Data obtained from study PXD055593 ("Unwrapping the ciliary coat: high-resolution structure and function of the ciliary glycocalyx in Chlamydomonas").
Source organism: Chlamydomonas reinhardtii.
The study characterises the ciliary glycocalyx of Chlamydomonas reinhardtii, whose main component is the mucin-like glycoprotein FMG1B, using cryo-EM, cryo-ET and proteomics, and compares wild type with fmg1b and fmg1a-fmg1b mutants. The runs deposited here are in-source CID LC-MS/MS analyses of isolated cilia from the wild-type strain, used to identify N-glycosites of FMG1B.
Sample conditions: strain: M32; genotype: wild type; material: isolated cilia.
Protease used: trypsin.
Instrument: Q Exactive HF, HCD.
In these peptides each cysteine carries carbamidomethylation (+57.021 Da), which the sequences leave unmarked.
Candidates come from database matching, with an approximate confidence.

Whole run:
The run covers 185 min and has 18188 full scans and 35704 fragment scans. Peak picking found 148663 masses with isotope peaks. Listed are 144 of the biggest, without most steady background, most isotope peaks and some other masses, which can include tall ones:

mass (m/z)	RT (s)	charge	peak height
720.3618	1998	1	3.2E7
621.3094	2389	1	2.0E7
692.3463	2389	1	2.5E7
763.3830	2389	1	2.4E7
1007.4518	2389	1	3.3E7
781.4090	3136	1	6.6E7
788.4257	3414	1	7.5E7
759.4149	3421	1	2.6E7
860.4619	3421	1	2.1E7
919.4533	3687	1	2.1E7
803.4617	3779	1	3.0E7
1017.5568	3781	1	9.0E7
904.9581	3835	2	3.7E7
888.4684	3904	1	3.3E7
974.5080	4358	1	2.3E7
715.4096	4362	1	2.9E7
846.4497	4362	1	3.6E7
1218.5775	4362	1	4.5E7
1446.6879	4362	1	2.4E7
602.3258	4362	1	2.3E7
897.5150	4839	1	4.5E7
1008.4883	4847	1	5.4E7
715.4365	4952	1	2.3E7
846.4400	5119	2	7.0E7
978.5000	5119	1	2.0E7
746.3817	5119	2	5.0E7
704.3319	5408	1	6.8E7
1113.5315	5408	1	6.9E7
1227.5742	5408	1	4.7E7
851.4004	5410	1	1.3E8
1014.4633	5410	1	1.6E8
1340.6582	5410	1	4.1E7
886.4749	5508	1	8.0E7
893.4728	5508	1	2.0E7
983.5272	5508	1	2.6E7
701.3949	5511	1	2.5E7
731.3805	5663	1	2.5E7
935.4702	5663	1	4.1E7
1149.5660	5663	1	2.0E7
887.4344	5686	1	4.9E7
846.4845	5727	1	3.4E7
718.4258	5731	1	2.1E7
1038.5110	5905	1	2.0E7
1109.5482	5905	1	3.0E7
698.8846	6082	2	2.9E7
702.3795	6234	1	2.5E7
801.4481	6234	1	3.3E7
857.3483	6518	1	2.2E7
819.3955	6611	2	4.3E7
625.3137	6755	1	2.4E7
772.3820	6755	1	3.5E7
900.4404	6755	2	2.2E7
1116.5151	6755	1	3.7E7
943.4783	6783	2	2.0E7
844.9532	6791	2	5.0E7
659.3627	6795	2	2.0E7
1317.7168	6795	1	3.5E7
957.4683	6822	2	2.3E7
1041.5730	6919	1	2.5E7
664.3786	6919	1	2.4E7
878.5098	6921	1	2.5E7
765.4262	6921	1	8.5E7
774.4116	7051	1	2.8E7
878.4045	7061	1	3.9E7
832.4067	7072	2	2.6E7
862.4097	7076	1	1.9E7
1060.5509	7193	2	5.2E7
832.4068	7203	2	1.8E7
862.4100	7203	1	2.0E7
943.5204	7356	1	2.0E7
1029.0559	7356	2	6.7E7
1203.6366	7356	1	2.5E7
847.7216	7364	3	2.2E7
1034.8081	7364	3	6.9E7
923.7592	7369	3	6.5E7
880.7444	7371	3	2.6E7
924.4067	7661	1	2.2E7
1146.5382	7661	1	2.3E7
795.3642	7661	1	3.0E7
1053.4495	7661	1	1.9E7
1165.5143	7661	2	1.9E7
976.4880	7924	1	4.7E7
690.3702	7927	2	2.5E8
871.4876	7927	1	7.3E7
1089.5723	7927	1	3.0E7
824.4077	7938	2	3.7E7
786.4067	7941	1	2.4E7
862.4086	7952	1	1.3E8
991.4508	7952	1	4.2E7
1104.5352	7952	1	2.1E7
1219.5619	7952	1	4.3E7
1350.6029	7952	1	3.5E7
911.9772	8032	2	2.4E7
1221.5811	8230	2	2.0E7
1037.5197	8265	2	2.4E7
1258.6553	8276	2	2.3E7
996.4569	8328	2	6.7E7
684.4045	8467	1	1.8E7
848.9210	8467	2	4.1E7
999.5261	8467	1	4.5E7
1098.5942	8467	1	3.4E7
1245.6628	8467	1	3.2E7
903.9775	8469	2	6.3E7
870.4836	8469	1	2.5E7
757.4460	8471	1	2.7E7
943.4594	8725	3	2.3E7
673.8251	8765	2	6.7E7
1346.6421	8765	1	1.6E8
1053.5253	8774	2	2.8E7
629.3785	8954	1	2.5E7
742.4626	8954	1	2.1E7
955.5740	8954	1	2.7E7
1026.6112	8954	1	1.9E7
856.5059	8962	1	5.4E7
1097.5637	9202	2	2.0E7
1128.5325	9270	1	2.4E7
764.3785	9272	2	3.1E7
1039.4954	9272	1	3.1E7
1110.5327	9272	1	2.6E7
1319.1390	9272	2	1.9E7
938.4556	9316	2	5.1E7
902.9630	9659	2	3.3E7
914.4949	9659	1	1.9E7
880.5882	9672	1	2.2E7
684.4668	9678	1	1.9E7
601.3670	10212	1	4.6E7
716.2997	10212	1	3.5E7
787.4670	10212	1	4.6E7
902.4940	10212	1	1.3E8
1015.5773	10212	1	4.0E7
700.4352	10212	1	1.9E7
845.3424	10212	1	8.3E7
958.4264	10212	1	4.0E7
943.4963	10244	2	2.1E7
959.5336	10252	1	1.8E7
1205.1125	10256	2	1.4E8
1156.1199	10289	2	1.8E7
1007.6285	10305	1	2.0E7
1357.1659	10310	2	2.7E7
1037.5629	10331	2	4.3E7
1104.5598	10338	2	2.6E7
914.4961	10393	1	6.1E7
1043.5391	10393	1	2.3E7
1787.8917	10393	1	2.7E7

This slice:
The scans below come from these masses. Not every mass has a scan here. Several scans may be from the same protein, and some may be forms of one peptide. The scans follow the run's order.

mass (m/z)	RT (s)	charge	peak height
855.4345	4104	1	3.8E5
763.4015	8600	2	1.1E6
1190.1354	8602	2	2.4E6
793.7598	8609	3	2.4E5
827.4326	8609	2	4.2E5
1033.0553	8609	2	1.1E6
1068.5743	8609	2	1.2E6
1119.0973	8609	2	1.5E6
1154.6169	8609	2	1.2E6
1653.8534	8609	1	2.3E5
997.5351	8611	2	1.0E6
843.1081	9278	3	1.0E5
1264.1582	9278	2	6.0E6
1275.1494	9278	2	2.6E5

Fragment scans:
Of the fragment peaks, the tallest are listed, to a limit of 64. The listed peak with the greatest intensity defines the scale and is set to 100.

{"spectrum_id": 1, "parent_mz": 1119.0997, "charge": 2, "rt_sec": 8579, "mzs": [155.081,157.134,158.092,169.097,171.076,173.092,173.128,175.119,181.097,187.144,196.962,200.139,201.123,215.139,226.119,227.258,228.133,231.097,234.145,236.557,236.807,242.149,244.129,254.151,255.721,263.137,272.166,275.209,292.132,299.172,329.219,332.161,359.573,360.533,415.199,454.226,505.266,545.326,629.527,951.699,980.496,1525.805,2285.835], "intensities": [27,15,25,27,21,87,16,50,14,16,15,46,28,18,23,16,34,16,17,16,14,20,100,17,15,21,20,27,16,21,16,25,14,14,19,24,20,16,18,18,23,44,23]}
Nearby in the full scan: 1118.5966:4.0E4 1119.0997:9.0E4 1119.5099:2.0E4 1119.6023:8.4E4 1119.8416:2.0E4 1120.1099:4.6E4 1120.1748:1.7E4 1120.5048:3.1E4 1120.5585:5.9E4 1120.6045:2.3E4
Suggested sequence: TAAINIQPAYLTGAYAIDDKK, probability 85%; else something unlisted, probability 15%
Ions assigned: 275.209 -> y2, 505.266 -> y4, 980.496 -> y9, 1525.805 -> y14, 173.092 -> b2, 244.129 -> b3, 155.081 -> b2-H2O, 226.119 -> b3-H2O, 454.226 -> b5-NH3, 292.132 -> GAY internal, 299.172 -> AIN internal, 332.161 -> PAY internal

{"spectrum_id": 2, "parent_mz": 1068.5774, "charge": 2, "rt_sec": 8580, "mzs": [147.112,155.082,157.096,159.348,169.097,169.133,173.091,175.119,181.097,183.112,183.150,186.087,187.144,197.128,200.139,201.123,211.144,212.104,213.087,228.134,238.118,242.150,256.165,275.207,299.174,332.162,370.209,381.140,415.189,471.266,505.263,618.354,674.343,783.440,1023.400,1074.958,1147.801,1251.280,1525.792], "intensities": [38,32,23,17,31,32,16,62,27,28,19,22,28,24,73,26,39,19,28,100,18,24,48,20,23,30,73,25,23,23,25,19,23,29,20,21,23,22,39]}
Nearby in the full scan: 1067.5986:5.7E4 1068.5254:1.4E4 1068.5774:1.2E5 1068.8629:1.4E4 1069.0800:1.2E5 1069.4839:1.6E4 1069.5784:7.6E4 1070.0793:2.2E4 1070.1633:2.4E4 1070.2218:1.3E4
Compared with scan 1, the neutral mass is about 101.04 Da lighter. The two peak together, so the shorter may have broken off the longer in the ion source. Shared peaks include that scan's y2, y4 and y14.
Suggested sequence: AAINIQPAYLTGAYAIDDKK, probability 90%
Ions assigned: 147.112 -> y1, 275.207 -> y2, 505.263 -> y4, 1525.792 -> y14, 256.165 -> b3, 370.209 -> b4, 299.174 -> AIN internal, 332.162 -> PAY internal

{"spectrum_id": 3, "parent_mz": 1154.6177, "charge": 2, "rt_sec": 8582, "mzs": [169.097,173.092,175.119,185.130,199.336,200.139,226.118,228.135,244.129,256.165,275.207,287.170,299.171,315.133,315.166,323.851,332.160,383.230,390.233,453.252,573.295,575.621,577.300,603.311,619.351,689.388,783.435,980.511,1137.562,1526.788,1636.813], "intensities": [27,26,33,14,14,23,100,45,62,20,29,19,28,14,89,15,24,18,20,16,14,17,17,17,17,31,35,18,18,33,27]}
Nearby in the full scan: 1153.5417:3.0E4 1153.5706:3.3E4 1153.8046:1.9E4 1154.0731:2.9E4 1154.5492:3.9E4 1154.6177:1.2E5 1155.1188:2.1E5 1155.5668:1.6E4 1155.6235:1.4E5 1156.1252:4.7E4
Against scan 1, the neutral mass is about 71.04 Da heavier. The two peak together, so the shorter may have broken off the longer in the ion source. Shared peaks include that scan's y2 and y9. Shifted by that mass: scan 1's b2 to 244.129 (b3 here), b3 to 315.166 (b4 here).
Suggested sequence: ATAAINIQPAYLTGAYAIDDKK, probability 90%
Ions assigned: 275.207 -> y2, 390.233 -> y3, 689.388 -> y6, 980.511 -> y9, 173.092 -> b2, 244.129 -> b3, 315.166 -> b4, 783.435 -> b8, 1636.813 -> y15-NH3, 226.118 -> b3-H2O, 287.170 -> a4, 169.097 -> PA internal, 185.130 -> AI internal, 200.139 -> IN-CO internal, 228.135 -> IN internal, 256.165 -> AAI internal, 299.171 -> AIN internal, 332.160 -> PAY internal, 603.311 -> PAYLTG internal

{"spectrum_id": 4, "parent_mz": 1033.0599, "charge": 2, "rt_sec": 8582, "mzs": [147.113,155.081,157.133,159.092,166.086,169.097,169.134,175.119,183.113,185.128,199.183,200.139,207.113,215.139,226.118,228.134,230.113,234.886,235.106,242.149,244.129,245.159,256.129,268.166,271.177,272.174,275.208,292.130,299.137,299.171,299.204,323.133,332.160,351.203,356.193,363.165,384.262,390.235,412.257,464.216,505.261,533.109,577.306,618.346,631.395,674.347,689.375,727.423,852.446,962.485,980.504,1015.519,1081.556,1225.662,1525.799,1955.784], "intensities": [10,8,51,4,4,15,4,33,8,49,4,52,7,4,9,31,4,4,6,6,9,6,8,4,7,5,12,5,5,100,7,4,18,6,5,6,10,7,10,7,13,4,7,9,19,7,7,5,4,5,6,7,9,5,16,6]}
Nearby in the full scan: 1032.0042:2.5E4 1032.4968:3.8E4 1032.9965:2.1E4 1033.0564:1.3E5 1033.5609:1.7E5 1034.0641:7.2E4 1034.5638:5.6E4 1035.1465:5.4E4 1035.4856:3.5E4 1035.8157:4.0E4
Against scan 2, the neutral mass is about 71.03 Da lighter. The two peak together, so the shorter may have broken off the longer in the ion source. The peaks in common include that scan's y1, y2, y4 and y14. Moved by the same mass: that scan's b3 to 185.128 (b2 here), b4 to 299.171 (b3 here).
Suggested sequence: AINIQPAYLTGAYAIDDKK, probability 99%
Ions assigned: 147.113 -> y1, 275.208 -> y2, 390.235 -> y3, 505.261 -> y4, 618.346 -> y5, 852.446 -> y7, 980.504 -> y9, 1081.556 -> y10, 1525.799 -> y14, 185.128 -> b2, 299.171 -> b3, 412.257 -> b4, 962.485 -> y9-H2O, 157.133 -> a2, 271.177 -> a3, 384.262 -> a4, 169.097 -> PA internal, 200.139 -> IN-CO internal, 207.113 -> AY-CO internal, 215.139 -> LT internal, 226.118 -> QP internal, 228.134 -> IN internal, 230.113 -> TGA internal, 235.106 -> AY internal, 242.149 -> IQ internal, 244.129 -> DK internal, 292.130 -> GAY internal, 332.160 -> PAY internal, 356.193 -> NIQ internal, 363.165 -> GAYA internal

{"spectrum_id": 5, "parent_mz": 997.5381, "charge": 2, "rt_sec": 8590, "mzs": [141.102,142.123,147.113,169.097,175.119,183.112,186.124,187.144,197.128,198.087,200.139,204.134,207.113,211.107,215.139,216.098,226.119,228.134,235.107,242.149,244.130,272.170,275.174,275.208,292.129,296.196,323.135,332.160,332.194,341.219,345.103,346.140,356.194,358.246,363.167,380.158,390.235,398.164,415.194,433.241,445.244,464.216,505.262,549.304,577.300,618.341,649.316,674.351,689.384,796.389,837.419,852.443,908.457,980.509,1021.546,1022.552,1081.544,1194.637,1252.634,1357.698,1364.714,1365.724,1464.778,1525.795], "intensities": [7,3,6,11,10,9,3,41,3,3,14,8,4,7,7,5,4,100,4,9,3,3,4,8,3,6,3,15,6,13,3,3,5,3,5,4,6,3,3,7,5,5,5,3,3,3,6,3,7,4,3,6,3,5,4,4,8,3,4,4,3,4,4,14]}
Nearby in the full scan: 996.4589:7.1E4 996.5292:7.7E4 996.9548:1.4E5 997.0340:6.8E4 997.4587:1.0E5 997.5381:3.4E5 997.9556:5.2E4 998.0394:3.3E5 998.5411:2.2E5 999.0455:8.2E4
Relative to scan 4, the neutral mass is about 71.04 Da lighter. Recurring here: that scan's y2, y3, y4, y5, y7, y9, y10 and y14. Moved by the same mass: scan 4's b3 to 228.134 (b2 here), b4 to 341.219 (b3 here).
Suggested sequence: INIQPAYLTGAYAIDDKK, probability 99%
Ions assigned: 147.113 -> y1, 275.208 -> y2, 390.235 -> y3, 505.262 -> y4, 618.341 -> y5, 689.384 -> y6, 852.443 -> y7, 980.509 -> y9, 1081.544 -> y10, 1194.637 -> y11, 1357.698 -> y12, 1525.795 -> y14, 228.134 -> b2, 341.219 -> b3, 211.107 -> b2-NH3, 549.304 -> b5-NH3, 200.139 -> a2, 141.102 -> PA-CO internal, 169.097 -> PA internal, 187.144 -> LT-CO internal, 197.128 -> LT-H2O internal, 207.113 -> AY-CO internal, 215.139 -> LT internal, 226.119 -> QP internal, 235.107 -> AY internal, 242.149 -> IQ internal, 244.130 -> DK internal, 292.129 -> GAY internal, 332.160 -> PAY internal, 356.194 -> NIQ internal, 363.167 -> GAYA internal, 445.244 -> PAYL internal

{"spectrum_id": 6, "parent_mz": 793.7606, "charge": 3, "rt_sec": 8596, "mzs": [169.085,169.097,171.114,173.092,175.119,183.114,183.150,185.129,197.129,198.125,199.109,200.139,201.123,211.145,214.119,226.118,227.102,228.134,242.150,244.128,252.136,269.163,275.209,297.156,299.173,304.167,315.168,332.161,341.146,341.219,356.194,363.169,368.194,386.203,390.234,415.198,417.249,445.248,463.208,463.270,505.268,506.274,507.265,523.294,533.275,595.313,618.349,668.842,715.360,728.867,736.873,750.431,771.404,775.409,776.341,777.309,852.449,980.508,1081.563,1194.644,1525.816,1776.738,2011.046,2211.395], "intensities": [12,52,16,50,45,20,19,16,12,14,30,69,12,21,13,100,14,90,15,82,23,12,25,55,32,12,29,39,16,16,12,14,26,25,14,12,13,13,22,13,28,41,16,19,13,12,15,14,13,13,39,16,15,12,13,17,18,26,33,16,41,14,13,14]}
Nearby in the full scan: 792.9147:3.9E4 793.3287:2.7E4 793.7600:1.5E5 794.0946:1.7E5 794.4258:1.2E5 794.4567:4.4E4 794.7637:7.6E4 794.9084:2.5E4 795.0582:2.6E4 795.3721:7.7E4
Relative to scan 3, this peptide measures about 71.04 Da heavier. The two peak together, so the shorter may have broken off the longer in the ion source. Recurring here: that scan's y2, y3 and y9. Moved by the same mass: scan 3's b2 to 244.128 (b3 here), b3 to 315.168 (b4 here), b4 to 386.203 (b5 here).
Suggested sequence: AATAAINIQPAYLTGAYAIDDKK, probability 99%
Ions assigned: 275.209 -> y2, 390.234 -> y3, 505.268 -> y4, 618.349 -> y5, 852.449 -> y7, 980.508 -> y9, 1081.563 -> y10, 1194.644 -> y11, 1525.816 -> y14, 244.128 -> b3, 315.168 -> b4, 386.203 -> b5, 226.118 -> b3-H2O, 297.156 -> b4-H2O, 368.194 -> b5-H2O, 595.313 -> b7-H2O, 299.173 -> AIN internal, 332.161 -> PAY internal, 341.219 -> INI internal, 356.194 -> NIQ internal, 363.169 -> GAYA internal, 445.248 -> PAYL internal

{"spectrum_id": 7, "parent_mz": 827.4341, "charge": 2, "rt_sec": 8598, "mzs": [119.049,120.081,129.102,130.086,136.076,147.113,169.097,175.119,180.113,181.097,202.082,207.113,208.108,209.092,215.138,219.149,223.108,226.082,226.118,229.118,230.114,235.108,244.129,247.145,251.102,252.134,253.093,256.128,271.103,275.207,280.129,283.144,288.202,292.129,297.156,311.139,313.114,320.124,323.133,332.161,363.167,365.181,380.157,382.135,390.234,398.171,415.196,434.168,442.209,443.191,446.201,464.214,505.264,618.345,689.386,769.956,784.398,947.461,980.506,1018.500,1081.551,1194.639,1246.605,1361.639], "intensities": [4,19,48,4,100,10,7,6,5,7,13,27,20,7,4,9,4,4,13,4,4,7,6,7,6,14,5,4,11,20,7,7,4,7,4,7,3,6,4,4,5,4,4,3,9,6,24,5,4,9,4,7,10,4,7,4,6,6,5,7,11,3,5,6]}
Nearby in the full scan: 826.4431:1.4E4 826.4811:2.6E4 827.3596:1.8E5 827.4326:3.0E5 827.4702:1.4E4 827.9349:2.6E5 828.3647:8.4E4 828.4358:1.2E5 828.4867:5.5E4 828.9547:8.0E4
Relative to scan 5, the neutral mass is about 340.21 Da lighter. Recurring here: that scan's y2, y3, y4, y5, y6, y9, y10 and y11.
Suggested sequence: QPAYLTGAYAIDDKK, probability 99%
Ions assigned: 147.113 -> y1, 275.207 -> y2, 390.234 -> y3, 505.264 -> y4, 618.345 -> y5, 689.386 -> y6, 980.506 -> y9, 1081.551 -> y10, 1194.639 -> y11, 226.118 -> b2, 297.156 -> b3, 129.102 -> y1-H2O, 130.086 -> y1-NH3, 208.108 -> b2-H2O, 209.092 -> b2-NH3, 280.129 -> b3-NH3, 442.209 -> b4-H2O, 443.191 -> b4-NH3, 784.398 -> b8-H2O, 947.461 -> b9-H2O, 1018.500 -> b10-H2O, 1246.605 -> b12-H2O, 1361.639 -> b13-H2O, 169.097 -> PA internal, 207.113 -> AY-CO internal, 215.138 -> LT internal, 229.118 -> ID internal, 230.114 -> TGA internal, 235.108 -> AY internal, 244.129 -> DK internal, 292.129 -> GAY internal, 332.161 -> PAY internal, 363.167 -> GAYA internal, 136.076 -> Imm-Y

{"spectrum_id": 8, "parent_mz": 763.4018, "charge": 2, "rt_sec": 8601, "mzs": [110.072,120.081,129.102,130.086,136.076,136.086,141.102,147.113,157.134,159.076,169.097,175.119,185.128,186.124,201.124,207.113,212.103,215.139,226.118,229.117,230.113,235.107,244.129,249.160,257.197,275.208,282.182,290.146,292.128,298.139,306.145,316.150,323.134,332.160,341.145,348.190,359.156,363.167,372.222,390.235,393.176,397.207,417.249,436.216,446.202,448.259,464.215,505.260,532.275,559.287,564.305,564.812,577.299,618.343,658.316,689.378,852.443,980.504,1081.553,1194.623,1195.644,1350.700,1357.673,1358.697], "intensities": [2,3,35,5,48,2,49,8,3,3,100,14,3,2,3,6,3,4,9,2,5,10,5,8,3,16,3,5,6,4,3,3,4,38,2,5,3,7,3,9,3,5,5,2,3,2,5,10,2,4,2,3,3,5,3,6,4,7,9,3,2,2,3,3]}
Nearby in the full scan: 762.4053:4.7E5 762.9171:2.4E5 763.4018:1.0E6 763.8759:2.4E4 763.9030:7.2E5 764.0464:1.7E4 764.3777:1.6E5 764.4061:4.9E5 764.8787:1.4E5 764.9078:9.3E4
Compared with scan 7, this peptide measures about 128.06 Da lighter. Recurring here: that scan's y2, y3, y4, y5, y6, y9, y10 and y11. Shifted by that mass: that scan's b3 to 169.097 (b2 here).
Suggested sequence: PAYLTGAYAIDDKK, probability 99%
Ions assigned: 147.113 -> y1, 275.208 -> y2, 390.235 -> y3, 505.260 -> y4, 618.343 -> y5, 689.378 -> y6, 852.443 -> y7, 980.504 -> y9, 1081.553 -> y10, 1194.623 -> y11, 169.097 -> b2, 332.160 -> b3, 129.102 -> y1-H2O, 130.086 -> y1-NH3, 257.197 -> y2-H2O, 372.222 -> y3-H2O, 532.275 -> y10-H2O^2, 141.102 -> a2, 157.134 -> AI-CO internal, 159.076 -> TG internal, 185.128 -> AI internal, 201.124 -> ID-CO internal, 207.113 -> AY-CO internal, 212.103 -> TGA-H2O internal, 215.139 -> LT internal, 229.117 -> ID internal, 230.113 -> TGA internal, 235.107 -> AY internal, 244.129 -> DK internal, 292.128 -> GAY internal, 306.145 -> AYA internal, 348.190 -> AYL internal, 359.156 -> DDK internal, 363.167 -> GAYA internal, 393.176 -> TGAY internal, 136.076 -> Imm-Y

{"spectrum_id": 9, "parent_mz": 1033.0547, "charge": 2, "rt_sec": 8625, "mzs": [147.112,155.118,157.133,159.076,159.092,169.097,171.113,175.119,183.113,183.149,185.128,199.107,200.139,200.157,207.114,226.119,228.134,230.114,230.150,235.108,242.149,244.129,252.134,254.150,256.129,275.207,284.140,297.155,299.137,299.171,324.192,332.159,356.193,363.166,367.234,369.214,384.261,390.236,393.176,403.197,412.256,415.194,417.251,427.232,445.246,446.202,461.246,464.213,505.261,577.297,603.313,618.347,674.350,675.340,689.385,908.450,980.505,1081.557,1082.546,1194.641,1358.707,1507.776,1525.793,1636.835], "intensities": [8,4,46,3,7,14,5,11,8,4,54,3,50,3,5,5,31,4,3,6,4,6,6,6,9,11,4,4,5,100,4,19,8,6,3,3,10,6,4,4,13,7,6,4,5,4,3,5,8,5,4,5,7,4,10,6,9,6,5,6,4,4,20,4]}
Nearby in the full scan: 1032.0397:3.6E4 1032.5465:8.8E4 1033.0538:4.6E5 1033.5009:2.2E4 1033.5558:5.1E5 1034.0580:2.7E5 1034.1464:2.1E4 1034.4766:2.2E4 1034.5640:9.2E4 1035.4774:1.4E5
Same precursor as scan 4. Recurring here: that scan's y1, y2, y3, y4, y5, y9, y10 and y14.
Suggested sequence: AINIQPAYLTGAYAIDDKK, probability 99%
Ions assigned: 147.112 -> y1, 275.207 -> y2, 390.236 -> y3, 505.261 -> y4, 618.347 -> y5, 689.385 -> y6, 980.505 -> y9, 1081.557 -> y10, 1194.641 -> y11, 1525.793 -> y14, 185.128 -> b2, 299.171 -> b3, 412.256 -> b4, 1507.776 -> y14-H2O, 1636.835 -> y15-NH3, 1358.707 -> b13-H2O, 157.133 -> a2, 384.261 -> a4, 159.076 -> TG internal, 169.097 -> PA internal, 200.139 -> IN-CO internal, 207.114 -> AY-CO internal, 226.119 -> QP internal, 228.134 -> IN internal, 230.114 -> TGA internal, 235.108 -> AY internal, 242.149 -> IQ internal, 244.129 -> DK internal, 297.155 -> QPA internal, 332.159 -> PAY internal, 356.193 -> NIQ internal, 363.166 -> GAYA internal, 393.176 -> TGAY internal, 445.246 -> PAYL internal, 603.313 -> PAYLTG internal

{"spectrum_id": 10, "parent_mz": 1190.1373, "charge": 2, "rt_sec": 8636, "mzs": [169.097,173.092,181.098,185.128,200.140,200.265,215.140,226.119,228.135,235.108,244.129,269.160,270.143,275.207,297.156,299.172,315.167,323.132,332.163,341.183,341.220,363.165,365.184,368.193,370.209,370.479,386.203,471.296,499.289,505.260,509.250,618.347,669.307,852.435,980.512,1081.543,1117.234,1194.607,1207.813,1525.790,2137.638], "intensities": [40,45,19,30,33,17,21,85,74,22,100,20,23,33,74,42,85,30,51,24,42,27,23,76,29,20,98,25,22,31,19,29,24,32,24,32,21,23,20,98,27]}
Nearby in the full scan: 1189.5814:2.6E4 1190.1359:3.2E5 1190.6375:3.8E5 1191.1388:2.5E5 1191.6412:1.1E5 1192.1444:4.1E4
Same neutral mass as scan 6, in a different charge state. Recurring here: that scan's b5, y2, y4, y5, y7, y9, y10 and y14.
Suggested sequence: AATAAINIQPAYLTGAYAIDDKK, probability 99%
Ions assigned: 275.207 -> y2, 505.260 -> y4, 618.347 -> y5, 852.435 -> y7, 980.512 -> y9, 1081.543 -> y10, 1525.790 -> y14, 244.129 -> b3, 315.167 -> b4, 386.203 -> b5, 499.289 -> b6, 226.119 -> b3-H2O, 297.156 -> b4-H2O, 368.193 -> b5-H2O, 471.296 -> a6, 169.097 -> PA internal, 173.092 -> AT internal, 185.128 -> AI internal, 200.140 -> IN-CO internal, 215.140 -> LT internal, 228.135 -> IN internal, 235.108 -> AY internal, 299.172 -> AIN internal, 332.163 -> PAY internal, 341.220 -> INI internal, 363.165 -> GAYA internal, 370.209 -> AAIN internal

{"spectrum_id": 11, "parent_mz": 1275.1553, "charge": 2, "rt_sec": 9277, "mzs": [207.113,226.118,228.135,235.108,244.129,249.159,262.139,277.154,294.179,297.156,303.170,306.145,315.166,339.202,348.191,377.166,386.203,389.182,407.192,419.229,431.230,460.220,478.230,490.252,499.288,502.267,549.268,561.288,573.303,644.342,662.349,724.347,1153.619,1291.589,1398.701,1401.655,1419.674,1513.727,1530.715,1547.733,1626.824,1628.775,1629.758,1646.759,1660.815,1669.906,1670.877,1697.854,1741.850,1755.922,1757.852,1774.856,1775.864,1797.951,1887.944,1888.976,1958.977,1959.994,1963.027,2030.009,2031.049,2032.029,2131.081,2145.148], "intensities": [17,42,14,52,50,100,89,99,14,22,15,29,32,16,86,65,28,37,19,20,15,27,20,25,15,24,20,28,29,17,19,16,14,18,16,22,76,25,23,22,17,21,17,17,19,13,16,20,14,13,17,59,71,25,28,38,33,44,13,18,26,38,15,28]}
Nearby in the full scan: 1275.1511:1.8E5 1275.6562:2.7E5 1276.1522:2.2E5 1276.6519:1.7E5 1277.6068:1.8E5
Suggested sequence: no reliable match

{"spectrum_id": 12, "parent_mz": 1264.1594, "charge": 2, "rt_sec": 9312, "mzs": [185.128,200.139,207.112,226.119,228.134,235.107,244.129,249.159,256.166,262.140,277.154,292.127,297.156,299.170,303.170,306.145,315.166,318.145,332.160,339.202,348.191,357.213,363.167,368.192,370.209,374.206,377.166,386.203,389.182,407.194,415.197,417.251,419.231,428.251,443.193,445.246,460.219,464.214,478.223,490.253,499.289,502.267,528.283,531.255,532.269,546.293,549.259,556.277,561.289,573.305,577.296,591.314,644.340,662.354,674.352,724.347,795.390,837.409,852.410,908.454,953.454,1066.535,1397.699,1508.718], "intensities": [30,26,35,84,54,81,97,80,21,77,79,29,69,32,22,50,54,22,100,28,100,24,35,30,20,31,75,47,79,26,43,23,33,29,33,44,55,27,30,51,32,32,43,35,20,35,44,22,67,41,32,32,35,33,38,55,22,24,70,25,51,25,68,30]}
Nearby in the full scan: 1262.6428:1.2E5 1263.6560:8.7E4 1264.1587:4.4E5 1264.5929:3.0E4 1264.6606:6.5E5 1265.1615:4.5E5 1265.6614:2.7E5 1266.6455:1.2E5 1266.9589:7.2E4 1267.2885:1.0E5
Suggested sequence: IYAATAAINIQPAYLTGAYAIDDK, probability 99%
Ions assigned: 262.140 -> y2, 377.166 -> y3, 490.253 -> y4, 561.289 -> y5, 724.347 -> y6, 795.390 -> y7, 852.410 -> y8, 953.454 -> y9, 1066.535 -> y10, 1397.699 -> y13, 277.154 -> b2, 348.191 -> b3, 419.231 -> b4, 591.314 -> b6, 662.354 -> b7, 244.129 -> y2-H2O, 1508.718 -> y14-NH3, 502.267 -> b5-H2O, 573.305 -> b6-H2O, 644.340 -> b7-H2O, 249.159 -> a2, 185.128 -> AI internal, 200.139 -> IN-CO internal, 207.112 -> YA-CO internal, 226.119 -> QP internal, 228.134 -> IN internal, 235.107 -> YA internal, 256.166 -> AAI internal, 292.127 -> GAY internal, 297.156 -> QPA internal, 299.170 -> AIN internal, 306.145 -> YAA internal, 315.166 -> AATA internal, 332.160 -> PAY internal, 339.202 -> IQP internal, 357.213 -> TAAI internal, 363.167 -> GAYA internal, 370.209 -> AAIN internal, 407.194 -> YAAT internal, 445.246 -> PAYL internal, 460.219 -> QPAY internal, 546.293 -> PAYLT internal

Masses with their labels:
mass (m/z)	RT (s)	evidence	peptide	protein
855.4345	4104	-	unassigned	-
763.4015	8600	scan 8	PAYLTGAYAIDDKK	Uncharacterized protein (A0A2K3DCH9)
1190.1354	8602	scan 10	AATAAINIQPAYLTGAYAIDDKK	Uncharacterized protein (A0A2K3DCH9)
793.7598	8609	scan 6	AATAAINIQPAYLTGAYAIDDKK	Uncharacterized protein (A0A2K3DCH9)
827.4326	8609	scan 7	QPAYLTGAYAIDDKK	Uncharacterized protein (A0A2K3DCH9)
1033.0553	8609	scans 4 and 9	AINIQPAYLTGAYAIDDKK	Uncharacterized protein (A0A2K3DCH9)
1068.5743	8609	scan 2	AAINIQPAYLTGAYAIDDKK	Uncharacterized protein (A0A2K3DCH9)
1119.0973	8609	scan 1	TAAINIQPAYLTGAYAIDDKK	Uncharacterized protein (A0A2K3DCH9)
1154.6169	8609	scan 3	ATAAINIQPAYLTGAYAIDDKK	Uncharacterized protein (A0A2K3DCH9)
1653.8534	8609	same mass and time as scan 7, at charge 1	QPAYLTGAYAIDDKK	Uncharacterized protein (A0A2K3DCH9)
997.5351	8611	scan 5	INIQPAYLTGAYAIDDKK	Uncharacterized protein (A0A2K3DCH9)
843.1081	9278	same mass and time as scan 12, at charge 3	IYAATAAINIQPAYLTGAYAIDDK	Uncharacterized protein (A0A2K3DCH9)
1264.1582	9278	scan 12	IYAATAAINIQPAYLTGAYAIDDK	Uncharacterized protein (A0A2K3DCH9)
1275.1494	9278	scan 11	unassigned	-

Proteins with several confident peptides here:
- Scans 1, 2, 3, 4, 5, 6, 7, 8, 9, 10 and 12: 9 peptides of Uncharacterized protein (CHLRE_09g392867v5, A0A2K3DCH9). These scans cover residues 1677-1701 of its 4389 residues.